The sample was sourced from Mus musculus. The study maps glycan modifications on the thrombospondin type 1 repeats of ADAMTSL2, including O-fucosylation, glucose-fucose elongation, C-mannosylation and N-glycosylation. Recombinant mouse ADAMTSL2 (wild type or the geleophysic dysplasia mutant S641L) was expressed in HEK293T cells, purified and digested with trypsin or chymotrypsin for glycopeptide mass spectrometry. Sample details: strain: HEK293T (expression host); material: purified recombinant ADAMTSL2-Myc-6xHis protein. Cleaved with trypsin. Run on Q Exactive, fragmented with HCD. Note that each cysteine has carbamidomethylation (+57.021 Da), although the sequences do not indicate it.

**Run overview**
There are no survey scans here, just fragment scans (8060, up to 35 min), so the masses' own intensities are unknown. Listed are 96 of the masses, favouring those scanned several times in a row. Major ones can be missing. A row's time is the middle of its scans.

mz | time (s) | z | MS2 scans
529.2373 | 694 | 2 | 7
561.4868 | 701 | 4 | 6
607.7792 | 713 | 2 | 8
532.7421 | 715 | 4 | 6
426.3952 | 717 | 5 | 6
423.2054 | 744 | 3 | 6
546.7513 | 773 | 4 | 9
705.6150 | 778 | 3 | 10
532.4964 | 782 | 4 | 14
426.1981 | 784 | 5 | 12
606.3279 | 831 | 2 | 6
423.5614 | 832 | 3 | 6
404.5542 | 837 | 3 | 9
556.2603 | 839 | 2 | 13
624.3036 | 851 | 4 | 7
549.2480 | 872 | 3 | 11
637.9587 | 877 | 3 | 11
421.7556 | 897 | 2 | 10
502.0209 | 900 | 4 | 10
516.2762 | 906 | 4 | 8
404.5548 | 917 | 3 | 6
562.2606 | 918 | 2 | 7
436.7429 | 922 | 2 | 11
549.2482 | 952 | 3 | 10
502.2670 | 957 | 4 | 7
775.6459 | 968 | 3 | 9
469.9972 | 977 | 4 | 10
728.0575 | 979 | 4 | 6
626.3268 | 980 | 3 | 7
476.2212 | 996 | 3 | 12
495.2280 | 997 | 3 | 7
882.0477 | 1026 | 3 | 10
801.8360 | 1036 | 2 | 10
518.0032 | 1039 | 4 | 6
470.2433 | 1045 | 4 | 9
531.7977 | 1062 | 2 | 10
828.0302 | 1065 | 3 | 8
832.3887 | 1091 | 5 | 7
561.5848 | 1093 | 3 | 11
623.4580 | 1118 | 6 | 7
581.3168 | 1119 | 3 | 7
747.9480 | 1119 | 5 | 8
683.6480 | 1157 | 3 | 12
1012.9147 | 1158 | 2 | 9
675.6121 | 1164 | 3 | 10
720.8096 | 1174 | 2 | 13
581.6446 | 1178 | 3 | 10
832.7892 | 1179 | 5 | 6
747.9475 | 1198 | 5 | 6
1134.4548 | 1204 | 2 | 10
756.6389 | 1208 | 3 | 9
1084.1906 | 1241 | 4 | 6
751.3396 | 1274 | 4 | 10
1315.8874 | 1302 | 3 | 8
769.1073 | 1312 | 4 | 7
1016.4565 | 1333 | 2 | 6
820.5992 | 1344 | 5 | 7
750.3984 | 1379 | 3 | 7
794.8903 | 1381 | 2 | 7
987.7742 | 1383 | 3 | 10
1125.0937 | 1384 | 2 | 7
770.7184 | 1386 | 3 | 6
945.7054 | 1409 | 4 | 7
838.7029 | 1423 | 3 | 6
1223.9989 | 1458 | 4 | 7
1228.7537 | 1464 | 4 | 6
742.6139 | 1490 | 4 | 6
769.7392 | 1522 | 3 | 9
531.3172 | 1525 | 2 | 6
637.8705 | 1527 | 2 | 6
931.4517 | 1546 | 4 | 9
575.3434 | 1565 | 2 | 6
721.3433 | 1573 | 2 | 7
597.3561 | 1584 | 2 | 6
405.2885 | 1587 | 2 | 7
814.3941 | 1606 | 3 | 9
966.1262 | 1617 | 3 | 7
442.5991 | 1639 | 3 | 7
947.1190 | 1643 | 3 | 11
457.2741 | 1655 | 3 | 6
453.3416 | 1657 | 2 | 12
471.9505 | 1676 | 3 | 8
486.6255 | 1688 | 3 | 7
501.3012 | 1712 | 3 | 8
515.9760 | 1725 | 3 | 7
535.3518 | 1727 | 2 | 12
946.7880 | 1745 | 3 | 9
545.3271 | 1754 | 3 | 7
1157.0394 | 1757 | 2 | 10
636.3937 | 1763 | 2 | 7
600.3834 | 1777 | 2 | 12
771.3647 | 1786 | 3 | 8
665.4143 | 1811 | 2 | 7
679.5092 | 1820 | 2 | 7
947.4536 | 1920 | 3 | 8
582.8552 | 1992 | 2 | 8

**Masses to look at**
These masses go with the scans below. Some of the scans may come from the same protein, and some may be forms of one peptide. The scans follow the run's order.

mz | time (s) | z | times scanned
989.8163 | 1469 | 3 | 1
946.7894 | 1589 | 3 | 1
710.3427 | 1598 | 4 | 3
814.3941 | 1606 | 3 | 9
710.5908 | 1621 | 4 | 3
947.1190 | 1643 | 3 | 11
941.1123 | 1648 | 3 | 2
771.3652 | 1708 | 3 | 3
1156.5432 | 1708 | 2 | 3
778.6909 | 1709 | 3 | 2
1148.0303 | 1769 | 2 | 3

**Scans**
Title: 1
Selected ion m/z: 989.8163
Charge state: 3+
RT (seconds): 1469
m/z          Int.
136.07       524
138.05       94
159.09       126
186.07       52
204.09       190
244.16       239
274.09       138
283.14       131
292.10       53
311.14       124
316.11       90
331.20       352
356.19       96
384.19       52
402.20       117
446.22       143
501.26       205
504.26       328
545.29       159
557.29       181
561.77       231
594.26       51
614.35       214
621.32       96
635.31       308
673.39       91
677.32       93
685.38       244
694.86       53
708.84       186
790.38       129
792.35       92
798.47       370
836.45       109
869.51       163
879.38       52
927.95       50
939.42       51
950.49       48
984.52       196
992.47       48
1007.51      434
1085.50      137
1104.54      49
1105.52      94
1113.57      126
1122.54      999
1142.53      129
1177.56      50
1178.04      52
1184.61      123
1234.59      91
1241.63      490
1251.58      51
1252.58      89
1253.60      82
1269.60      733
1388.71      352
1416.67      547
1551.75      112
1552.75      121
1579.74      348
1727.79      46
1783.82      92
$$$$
Explained peaks: {"136.07": "immonium Y", "244.16": "y2", "283.14": "internal FY-CO", "311.14": "internal FY", "316.11": "internal ADE", "331.20": "y3", "384.19": "b4-H2O", "402.20": "b4", "446.22": "y4", "501.26": "b5", "504.26": "y9(2+)", "545.29": "y5", "557.29": "b11(2+)", "561.77": "y10(2+)", "614.35": "b6", "621.32": "b13(2+)", "635.31": "y11(2+)", "673.39": "y6", "685.38": "b7", "694.86": "b14(2+)", "708.84": "y12(2+)", "790.38": "y13(2+)", "798.47": "b8", "836.45": "y7", "869.51": "b9", "927.95": "y16(2+)", "950.49": "y8", "984.52": "b10", "992.47": "y17(2+)", "1007.51": "y9", "1085.50": "y19(2+)", "1104.54": "y10-H2O", "1105.52": "y10-NH3", "1113.57": "b11", "1122.54": "y10", "1177.56": "y21(2+)", "1184.61": "b12", "1241.63": "b13", "1251.58": "y11-H2O", "1252.58": "y11-NH3", "1269.60": "y11", "1388.71": "b14", "1416.67": "y12", "1551.75": "b15", "1552.75": "b15+i", "1579.74": "y13", "1783.82": "y15"}
Assignment: KSADVLALADEAGFYFFN(+0.98)GNYKVDSPK, almost certain, 99%

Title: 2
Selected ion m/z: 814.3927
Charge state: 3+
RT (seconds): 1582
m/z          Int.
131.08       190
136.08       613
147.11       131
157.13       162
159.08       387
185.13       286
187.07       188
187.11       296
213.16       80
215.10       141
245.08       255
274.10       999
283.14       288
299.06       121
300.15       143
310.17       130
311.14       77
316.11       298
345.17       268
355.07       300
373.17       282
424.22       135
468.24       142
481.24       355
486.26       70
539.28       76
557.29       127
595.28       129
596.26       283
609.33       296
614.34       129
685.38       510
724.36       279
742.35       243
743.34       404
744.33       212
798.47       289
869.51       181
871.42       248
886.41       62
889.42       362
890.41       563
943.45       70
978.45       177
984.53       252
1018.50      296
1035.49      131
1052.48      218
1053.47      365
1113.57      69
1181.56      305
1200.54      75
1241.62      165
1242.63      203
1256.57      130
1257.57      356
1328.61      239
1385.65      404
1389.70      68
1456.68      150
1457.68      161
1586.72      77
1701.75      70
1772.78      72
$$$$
Against scan 1, the neutral mass is about 526.27 Da lighter. Shared peaks include scan 1's b6, b7, b8, b9, b10, b11, b11(2+) and b13. Shifted by that mass: that scan's y6 to 147.11 (y1 here), y7 to 310.17 (y2 here), y8 to 424.22 (y3 here), y9 to 481.24 (y4 here), y10 to 596.26 (y5 here).
Explained peaks: {"136.08": "immonium Y", "147.11": "y1", "274.10": "internal SAD", "300.15": "internal LAD", "310.17": "y2", "316.11": "internal ADE", "373.17": "internal SADV", "424.22": "y3", "481.24": "y4", "557.29": "b11(2+)", "596.26": "y5", "614.34": "b6", "685.38": "b7", "743.34": "y6", "798.47": "b8", "869.51": "b9", "890.41": "y7", "984.53": "b10", "1053.47": "y8", "1113.57": "b11", "1200.54": "y9", "1241.62": "b13", "1242.63": "b13+i", "1257.57": "y10", "1328.61": "y11"}
Assignment: KSADVLALADEAGFYFFN(+0.98)GNYK, highly likely, 95%

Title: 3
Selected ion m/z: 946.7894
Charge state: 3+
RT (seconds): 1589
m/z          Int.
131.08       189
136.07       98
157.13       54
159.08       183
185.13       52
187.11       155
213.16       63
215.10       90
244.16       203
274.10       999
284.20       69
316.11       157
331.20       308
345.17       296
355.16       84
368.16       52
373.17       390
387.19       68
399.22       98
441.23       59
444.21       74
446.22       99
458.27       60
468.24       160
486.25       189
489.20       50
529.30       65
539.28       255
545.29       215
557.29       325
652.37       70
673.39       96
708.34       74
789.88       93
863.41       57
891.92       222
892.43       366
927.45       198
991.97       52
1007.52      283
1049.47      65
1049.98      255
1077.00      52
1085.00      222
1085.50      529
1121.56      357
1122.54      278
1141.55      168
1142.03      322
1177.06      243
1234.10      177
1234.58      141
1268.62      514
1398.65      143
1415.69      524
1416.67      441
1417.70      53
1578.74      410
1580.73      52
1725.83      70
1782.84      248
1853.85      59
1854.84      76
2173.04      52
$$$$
Compared with scan 1, this peptide measures about 129.08 Da lighter. Recurring here: that scan's y2, y3, y4, y5, y6 and y9. Moved by the same mass, divided by the ion's charge: scan 1's y16(2+) to 863.41 (y14(2+) here).
Explained peaks: {"131.08": "a2", "136.07": "immonium Y", "157.13": "internal LA-CO", "159.08": "b2", "185.13": "internal LA", "213.16": "internal VL", "215.10": "y4-NH3(2+)", "244.16": "y2", "274.10": "b3", "284.20": "internal VLA", "316.11": "internal ADE", "331.20": "y3", "345.17": "a4", "355.16": "b4-H2O", "368.16": "internal GFY", "373.17": "b4", "399.22": "internal ADVL", "446.22": "y4", "468.24": "b5-H2O", "486.25": "b5", "529.30": "a6", "539.28": "b6-H2O", "545.29": "y5", "557.29": "b6", "652.37": "b7-H2O", "673.39": "y6", "708.34": "y12(2+)", "789.88": "y13(2+)", "863.41": "y14(2+)", "891.92": "y15(2+)", "892.43": "y15(2+)+i", "927.45": "y16(2+)", "991.97": "y17(2+)", "1007.52": "y9", "1049.47": "y18(2+)", "1085.00": "y19(2+)", "1085.50": "y19(2+)+i", "1121.56": "y10", "1141.55": "y20(2+)", "1177.06": "y21(2+)", "1268.62": "y11", "1398.65": "y12-NH3", "1415.69": "y12", "1578.74": "y13", "1725.83": "y14", "1782.84": "y15"}
Assignment: SADVLALADEAGFYFFNGNYKVDSPK, almost certain, 99%

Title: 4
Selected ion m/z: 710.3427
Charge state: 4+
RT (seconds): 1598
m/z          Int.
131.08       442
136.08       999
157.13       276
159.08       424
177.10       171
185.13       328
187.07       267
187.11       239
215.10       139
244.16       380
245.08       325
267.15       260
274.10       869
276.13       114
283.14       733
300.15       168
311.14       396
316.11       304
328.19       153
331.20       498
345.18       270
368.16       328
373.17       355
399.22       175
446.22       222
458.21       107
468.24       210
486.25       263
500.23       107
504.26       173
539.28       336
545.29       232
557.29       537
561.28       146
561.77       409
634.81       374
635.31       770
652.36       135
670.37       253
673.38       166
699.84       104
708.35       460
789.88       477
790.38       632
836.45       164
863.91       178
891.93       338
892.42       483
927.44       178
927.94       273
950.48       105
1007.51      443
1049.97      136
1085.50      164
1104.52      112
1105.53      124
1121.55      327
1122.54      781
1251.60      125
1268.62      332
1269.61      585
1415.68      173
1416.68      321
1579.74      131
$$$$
The same neutral mass as scan 3, at another charge and at about the same time. Recurring here: that scan's y9, y10, y11, y12, y12(2+), y13(2+), y15(2+) and y16(2+).
Explained peaks: {"131.08": "a2", "136.08": "immonium Y", "157.13": "internal LA-CO", "159.08": "b2", "185.13": "internal LA", "187.07": "internal AD", "215.10": "y4-NH3(2+)", "244.16": "y2", "245.08": "internal DE", "274.10": "b3", "276.13": "internal AGF", "283.14": "internal FY-CO", "300.15": "internal LAD", "311.14": "internal FY", "316.11": "internal ADE", "328.19": "internal DVL", "331.20": "y3", "345.18": "a4", "368.16": "internal GFY", "373.17": "b4", "399.22": "internal ADVL", "446.22": "y4", "458.21": "internal FYF", "468.24": "b5-H2O", "486.25": "b5", "504.26": "y9(2+)", "539.28": "b6-H2O", "545.29": "y5", "557.29": "b6", "561.28": "y10(2+)", "634.81": "y11(2+)", "652.36": "b7-H2O", "670.37": "b7", "673.38": "y6", "699.84": "y12-NH3(2+)", "708.35": "y12(2+)", "789.88": "y13(2+)", "790.38": "y13(2+)+i", "836.45": "y7", "891.93": "y15(2+)", "892.42": "y15(2+)+i", "927.44": "y16(2+)", "927.94": "y16(2+)+i", "950.48": "y8", "1007.51": "y9", "1104.52": "y10-NH3", "1105.53": "y10-NH3+i", "1121.55": "y10", "1251.60": "y11-NH3", "1268.62": "y11", "1415.68": "y12"}
Assignment: SADVLALADEAGFYFFNGNYKVDSPK, almost certain, 99%

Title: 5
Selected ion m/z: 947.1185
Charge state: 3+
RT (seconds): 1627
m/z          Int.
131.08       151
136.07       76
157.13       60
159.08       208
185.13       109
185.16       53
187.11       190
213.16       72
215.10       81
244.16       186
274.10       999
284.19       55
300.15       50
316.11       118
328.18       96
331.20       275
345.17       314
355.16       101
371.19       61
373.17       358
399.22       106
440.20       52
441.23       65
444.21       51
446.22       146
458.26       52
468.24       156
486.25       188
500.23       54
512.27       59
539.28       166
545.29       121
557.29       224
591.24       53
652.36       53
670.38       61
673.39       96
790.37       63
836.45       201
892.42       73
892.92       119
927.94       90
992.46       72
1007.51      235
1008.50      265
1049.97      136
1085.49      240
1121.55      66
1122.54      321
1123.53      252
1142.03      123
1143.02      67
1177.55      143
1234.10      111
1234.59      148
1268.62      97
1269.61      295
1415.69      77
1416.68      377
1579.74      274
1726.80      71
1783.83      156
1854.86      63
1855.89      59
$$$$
Compared with scan 3, the neutral mass is about 0.99 Da heavier. The peaks in common include that scan's b5, b6, y2, y3, y4, y5, y6 and y9. Shifted by that mass, divided by the ion's charge: scan 3's y10 to 1122.54, y11 to 1269.61, y12 to 1416.68, y13 to 1579.74, y13(2+) to 790.37.
Explained peaks: {"131.08": "a2", "136.07": "immonium Y", "157.13": "internal LA-CO", "159.08": "b2", "185.13": "internal LA", "185.16": "internal VL-CO", "213.16": "internal VL", "215.10": "y4-NH3(2+)", "244.16": "y2", "274.10": "b3", "284.19": "internal VLA", "300.15": "internal LAD", "316.11": "internal ADE", "328.18": "internal DVL", "331.20": "y3", "345.17": "a4", "355.16": "b4-H2O", "373.17": "b4", "399.22": "internal ADVL", "446.22": "y4", "458.26": "a5", "468.24": "b5-H2O", "486.25": "b5", "539.28": "b6-H2O", "545.29": "y5", "557.29": "b6", "652.36": "b7-H2O", "670.38": "b7", "673.39": "y6", "790.37": "y13(2+)", "836.45": "y7", "892.42": "y15(2+)", "892.92": "y15(2+)+i", "927.94": "y16(2+)", "992.46": "y17(2+)", "1007.51": "y9", "1049.97": "y18(2+)", "1085.49": "y19(2+)", "1122.54": "y10", "1142.03": "y20(2+)", "1177.55": "y21(2+)", "1234.10": "y22(2+)", "1269.61": "y11", "1416.68": "y12", "1579.74": "y13", "1726.80": "y14", "1783.83": "y15", "1854.86": "y16"}
Assignment: SADVLALADEAGFYFFN(+0.98)GNYKVDSPK, highly likely, 85%; alternatively SADVLALADEAGFYFFNGN(+0.98)YKVDSPK, less likely, 15%

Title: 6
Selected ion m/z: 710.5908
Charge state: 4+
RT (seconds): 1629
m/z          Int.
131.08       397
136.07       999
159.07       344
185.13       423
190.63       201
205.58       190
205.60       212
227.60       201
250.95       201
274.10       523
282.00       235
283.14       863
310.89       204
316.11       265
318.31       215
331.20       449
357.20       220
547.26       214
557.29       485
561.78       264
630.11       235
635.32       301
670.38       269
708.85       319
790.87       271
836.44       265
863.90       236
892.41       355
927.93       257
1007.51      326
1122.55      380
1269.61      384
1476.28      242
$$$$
Same neutral mass as scan 5, in a different charge state and at about the same time. The peaks in common include that scan's b7, y3, y7, y9, y10, y11, y15(2+) and y16(2+).
Explained peaks: {"131.08": "a2", "136.07": "immonium Y", "159.07": "b2", "185.13": "internal LA", "274.10": "b3", "316.11": "internal ADE", "331.20": "y3", "557.29": "b6", "561.78": "y10(2+)", "635.32": "y11(2+)", "670.38": "b7", "708.85": "y12(2+)", "836.44": "y7", "863.90": "y14(2+)", "892.41": "y15(2+)", "927.93": "y16(2+)", "1007.51": "y9", "1122.55": "y10", "1269.61": "y11"}
Assignment: SADVLALADEAGFYFFN(+0.98)GNYKVDSPK, almost certain, 98%

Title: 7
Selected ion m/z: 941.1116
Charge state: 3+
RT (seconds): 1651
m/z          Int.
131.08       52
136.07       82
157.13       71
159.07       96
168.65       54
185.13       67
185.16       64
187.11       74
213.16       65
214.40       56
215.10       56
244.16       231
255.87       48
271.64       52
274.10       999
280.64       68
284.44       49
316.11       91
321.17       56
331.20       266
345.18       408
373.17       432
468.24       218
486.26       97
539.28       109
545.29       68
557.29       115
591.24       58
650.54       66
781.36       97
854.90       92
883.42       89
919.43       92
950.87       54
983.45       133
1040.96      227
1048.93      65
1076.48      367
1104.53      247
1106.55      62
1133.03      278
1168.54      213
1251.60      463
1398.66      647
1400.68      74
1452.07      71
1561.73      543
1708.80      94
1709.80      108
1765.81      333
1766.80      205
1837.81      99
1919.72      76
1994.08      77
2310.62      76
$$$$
Explained peaks: {"131.08": "a2", "136.07": "immonium Y", "157.13": "internal LA-CO", "159.07": "b2", "185.13": "internal LA", "185.16": "internal VL-CO", "213.16": "internal VL", "215.10": "y4-NH3(2+)", "244.16": "y2", "274.10": "b3", "316.11": "internal ADE", "331.20": "y3", "345.18": "a4", "373.17": "b4", "468.24": "b5-H2O", "486.26": "b5", "539.28": "b6-H2O", "545.29": "y5", "557.29": "b6", "781.36": "y13(2+)", "854.90": "y14(2+)", "883.42": "y15(2+)", "983.45": "y17(2+)", "1040.96": "y18(2+)", "1076.48": "y19(2+)", "1104.53": "y10", "1133.03": "y20(2+)", "1168.54": "y21(2+)", "1251.60": "y11", "1398.66": "y12", "1561.73": "y13", "1708.80": "y14", "1709.80": "y14+i", "1765.81": "y15"}
Assignment: SADVLALADEAGFYFFN(-17.03)GNYKVDSPK, less likely, 35%; alternatively SADVLALADEAGFYFFNGN(-17.03)YKVDSPK, less likely, 35%

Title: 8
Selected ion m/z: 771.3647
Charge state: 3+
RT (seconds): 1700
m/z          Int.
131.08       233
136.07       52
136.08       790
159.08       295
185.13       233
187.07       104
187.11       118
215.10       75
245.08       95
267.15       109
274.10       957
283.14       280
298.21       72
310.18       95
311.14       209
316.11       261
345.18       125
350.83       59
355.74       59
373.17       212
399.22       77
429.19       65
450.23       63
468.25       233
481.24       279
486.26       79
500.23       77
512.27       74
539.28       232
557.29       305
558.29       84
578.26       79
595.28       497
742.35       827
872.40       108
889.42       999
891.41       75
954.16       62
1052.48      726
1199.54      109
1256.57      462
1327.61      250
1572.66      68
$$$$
Relative to scan 4, the neutral mass is about 526.27 Da lighter. Recurring here: that scan's b2, b3, b4, b5 and b6. Moved by the same mass: scan 4's y7 to 310.18 (y2 here), y9 to 481.24 (y4 here), y10 to 595.28 (y5 here), y11 to 742.35 (y6 here), y12 to 889.42 (y7 here).
Explained peaks: {"131.08": "a2", "136.08": "immonium Y", "159.08": "b2", "185.13": "internal LA", "187.07": "internal AD", "187.11": "internal DV-CO", "215.10": "internal DV", "245.08": "internal DE", "274.10": "b3", "283.14": "internal FY-CO", "298.21": "internal LAL", "310.18": "y2", "311.14": "internal FY", "316.11": "internal ADE", "345.18": "a4", "373.17": "b4", "399.22": "internal ADVL", "429.19": "internal LADE", "468.25": "b5-H2O", "481.24": "y4", "486.26": "b5", "539.28": "b6-H2O", "557.29": "b6", "578.26": "y5-NH3", "595.28": "y5", "742.35": "y6", "889.42": "y7", "1052.48": "y8", "1199.54": "y9", "1256.57": "y10", "1327.61": "y11"}
Assignment: SADVLALADEAGFYFFNGNYK, almost certain, 99%

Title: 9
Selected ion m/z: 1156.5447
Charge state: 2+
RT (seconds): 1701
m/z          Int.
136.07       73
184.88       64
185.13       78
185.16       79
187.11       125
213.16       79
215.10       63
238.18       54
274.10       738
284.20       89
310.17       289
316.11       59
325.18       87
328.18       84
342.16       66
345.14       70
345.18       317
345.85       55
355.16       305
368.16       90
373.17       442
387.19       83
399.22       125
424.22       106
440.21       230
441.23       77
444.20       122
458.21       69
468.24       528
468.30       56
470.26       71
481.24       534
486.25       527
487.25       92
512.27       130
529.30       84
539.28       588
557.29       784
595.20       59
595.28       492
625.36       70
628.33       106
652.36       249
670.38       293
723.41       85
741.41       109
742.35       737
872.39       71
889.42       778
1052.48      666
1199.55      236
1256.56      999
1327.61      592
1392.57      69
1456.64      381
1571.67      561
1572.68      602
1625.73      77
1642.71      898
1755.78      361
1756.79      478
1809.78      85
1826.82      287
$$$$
Same neutral mass as scan 8, in a different charge state and at about the same time. The peaks in common include scan 8's y4, y5, y6, y7, y8, y9, y10 and y11.
Explained peaks: {"136.07": "immonium Y", "185.13": "internal LA", "185.16": "internal VL-CO", "187.11": "internal DV-CO", "213.16": "internal VL", "215.10": "internal DV", "274.10": "b3", "284.20": "internal VLA", "310.17": "y2", "316.11": "internal ADE", "328.18": "internal DVL", "345.18": "a4", "355.16": "b4-H2O", "368.16": "internal GFY", "373.17": "b4", "399.22": "internal ADVL", "424.22": "y3", "468.24": "b5-H2O", "481.24": "y4", "486.25": "b5", "539.28": "b6-H2O", "557.29": "b6", "595.28": "y5", "652.36": "b7-H2O", "670.38": "b7", "723.41": "b8-H2O", "741.41": "b8", "742.35": "y6", "872.39": "y7-NH3", "889.42": "y7", "1052.48": "y8", "1199.55": "y9", "1256.56": "y10", "1327.61": "y11", "1456.64": "y12", "1571.67": "y13", "1572.68": "y13+i", "1642.71": "y14", "1755.78": "y15", "1756.79": "y15+i", "1809.78": "y16-NH3", "1826.82": "y16"}
Assignment: SADVLALADEAGFYFFNGNYK, almost certain, 99%

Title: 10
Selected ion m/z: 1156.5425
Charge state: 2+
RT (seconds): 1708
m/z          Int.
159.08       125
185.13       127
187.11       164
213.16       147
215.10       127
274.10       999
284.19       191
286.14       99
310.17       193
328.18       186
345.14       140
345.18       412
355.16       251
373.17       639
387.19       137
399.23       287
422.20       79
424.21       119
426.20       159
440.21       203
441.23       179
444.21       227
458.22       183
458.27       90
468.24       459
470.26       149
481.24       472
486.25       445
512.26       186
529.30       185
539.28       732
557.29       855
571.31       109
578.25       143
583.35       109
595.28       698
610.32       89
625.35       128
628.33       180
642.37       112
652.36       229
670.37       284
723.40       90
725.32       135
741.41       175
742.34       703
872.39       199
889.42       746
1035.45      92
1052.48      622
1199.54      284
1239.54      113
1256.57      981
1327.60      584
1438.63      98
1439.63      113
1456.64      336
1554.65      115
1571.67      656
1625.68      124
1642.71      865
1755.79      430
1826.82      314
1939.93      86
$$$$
The same neutral mass as scan 8, at another charge and at about the same time. The peaks in common include that scan's y4, y5, y6, y7, y8, y9, y10 and y11.
Explained peaks: {"159.08": "b2", "185.13": "internal LA", "187.11": "internal DV-CO", "213.16": "internal VL", "215.10": "internal DV", "274.10": "b3", "284.19": "internal VLA", "286.14": "internal ADV", "310.17": "y2", "328.18": "internal DVL", "345.18": "a4", "355.16": "b4-H2O", "373.17": "b4", "424.21": "y3", "468.24": "b5-H2O", "481.24": "y4", "486.25": "b5", "539.28": "b6-H2O", "557.29": "b6", "578.25": "y5-NH3", "595.28": "y5", "652.36": "b7-H2O", "670.37": "b7", "723.40": "b8-H2O", "725.32": "y6-NH3", "741.41": "b8", "742.34": "y6", "872.39": "y7-NH3", "889.42": "y7", "1035.45": "y8-NH3", "1052.48": "y8", "1199.54": "y9", "1239.54": "y10-NH3", "1256.57": "y10", "1327.60": "y11", "1438.63": "y12-H2O", "1439.63": "y12-NH3", "1456.64": "y12", "1554.65": "y13-NH3", "1571.67": "y13", "1625.68": "y14-NH3", "1642.71": "y14", "1755.79": "y15", "1826.82": "y16", "1939.93": "y17"}
Assignment: SADVLALADEAGFYFFNGNYK, almost certain, 99%

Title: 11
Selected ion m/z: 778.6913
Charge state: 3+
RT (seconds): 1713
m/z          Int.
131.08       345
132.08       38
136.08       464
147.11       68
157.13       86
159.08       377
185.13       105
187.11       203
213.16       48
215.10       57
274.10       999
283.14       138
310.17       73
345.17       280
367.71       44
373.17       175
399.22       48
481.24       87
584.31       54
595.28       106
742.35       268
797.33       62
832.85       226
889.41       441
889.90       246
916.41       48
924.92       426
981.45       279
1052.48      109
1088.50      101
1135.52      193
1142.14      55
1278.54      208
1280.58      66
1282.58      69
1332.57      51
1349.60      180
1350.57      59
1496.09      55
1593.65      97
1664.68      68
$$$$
Explained peaks: no assignments
Assignment: no peptide assigned

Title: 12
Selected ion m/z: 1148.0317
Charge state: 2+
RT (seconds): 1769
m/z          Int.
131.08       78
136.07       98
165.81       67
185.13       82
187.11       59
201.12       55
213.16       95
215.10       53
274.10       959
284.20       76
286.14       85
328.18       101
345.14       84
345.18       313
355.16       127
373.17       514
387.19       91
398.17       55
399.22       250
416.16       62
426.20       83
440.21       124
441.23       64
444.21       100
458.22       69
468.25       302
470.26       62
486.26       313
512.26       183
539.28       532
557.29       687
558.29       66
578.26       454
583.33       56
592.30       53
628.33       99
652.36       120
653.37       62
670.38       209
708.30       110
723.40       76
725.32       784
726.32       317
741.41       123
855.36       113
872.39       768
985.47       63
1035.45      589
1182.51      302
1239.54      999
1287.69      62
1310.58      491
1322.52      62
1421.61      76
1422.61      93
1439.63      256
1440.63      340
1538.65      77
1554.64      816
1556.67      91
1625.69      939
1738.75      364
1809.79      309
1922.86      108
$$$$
Explained peaks: {"131.08": "a2", "136.07": "immonium Y", "185.13": "internal LA", "187.11": "internal DV-CO", "213.16": "internal VL", "215.10": "internal DV", "274.10": "b3", "284.20": "internal VLA", "286.14": "internal ADV", "328.18": "internal DVL", "345.18": "a4", "355.16": "b4-H2O", "373.17": "b4", "399.22": "internal ADVL", "416.16": "internal FNGN(-17.03)", "468.25": "b5-H2O", "486.26": "b5", "539.28": "b6-H2O", "557.29": "b6", "578.26": "y5", "652.36": "b7-H2O", "670.38": "b7", "708.30": "y6-NH3", "723.40": "b8-H2O", "725.32": "y6", "741.41": "b8", "855.36": "y7-NH3", "872.39": "y7", "985.47": "b10", "1035.45": "y8", "1182.51": "y9", "1239.54": "y10", "1310.58": "y11", "1421.61": "y12-H2O", "1422.61": "y12-NH3", "1439.63": "y12", "1440.63": "y12+i", "1554.64": "y13", "1625.69": "y14", "1738.75": "y15", "1809.79": "y16", "1922.86": "y17"}
Assignment: SADVLALADEAGFYFFNGN(-17.03)YK, about even, 40%; alternatively SADVLALADEAGFYFFN(-17.03)GNYK, less likely, 35%

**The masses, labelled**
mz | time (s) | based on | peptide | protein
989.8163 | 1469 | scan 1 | KSADVLALADEAGFYFFN(+0.98)GNYKVDSPK | Adamtsl2
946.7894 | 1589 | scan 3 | SADVLALADEAGFYFFNGNYKVDSPK | Adamtsl2
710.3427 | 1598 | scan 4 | SADVLALADEAGFYFFNGNYKVDSPK | Adamtsl2
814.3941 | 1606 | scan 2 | KSADVLALADEAGFYFFN(+0.98)GNYK | Adamtsl2
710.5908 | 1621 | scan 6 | SADVLALADEAGFYFFN(+0.98)GNYKVDSPK | Adamtsl2
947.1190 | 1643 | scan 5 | SADVLALADEAGFYFFN(+0.98)GNYKVDSPK (site uncertain) | Adamtsl2
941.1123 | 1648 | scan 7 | SADVLALADEAGFYFFN(-17.03)GNYKVDSPK (only a guess) | Adamtsl2, if the peptide is right
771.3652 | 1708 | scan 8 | SADVLALADEAGFYFFNGNYK | Adamtsl2
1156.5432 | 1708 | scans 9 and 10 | SADVLALADEAGFYFFNGNYK | Adamtsl2
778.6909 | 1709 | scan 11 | unknown | -
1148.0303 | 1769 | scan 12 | SADVLALADEAGFYFFNGN(-17.03)YK (only a guess) | Adamtsl2, if the peptide is right

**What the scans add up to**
- Scans 1, 2, 3, 4, 5, 6, 8, 9 and 10: 4 peptides of ADAMTS-like protein 2 (Adamtsl2, Q7TSK7). These scans cover residues 249-275 of its 957 residues. Scans 7 and 12 may belong here too.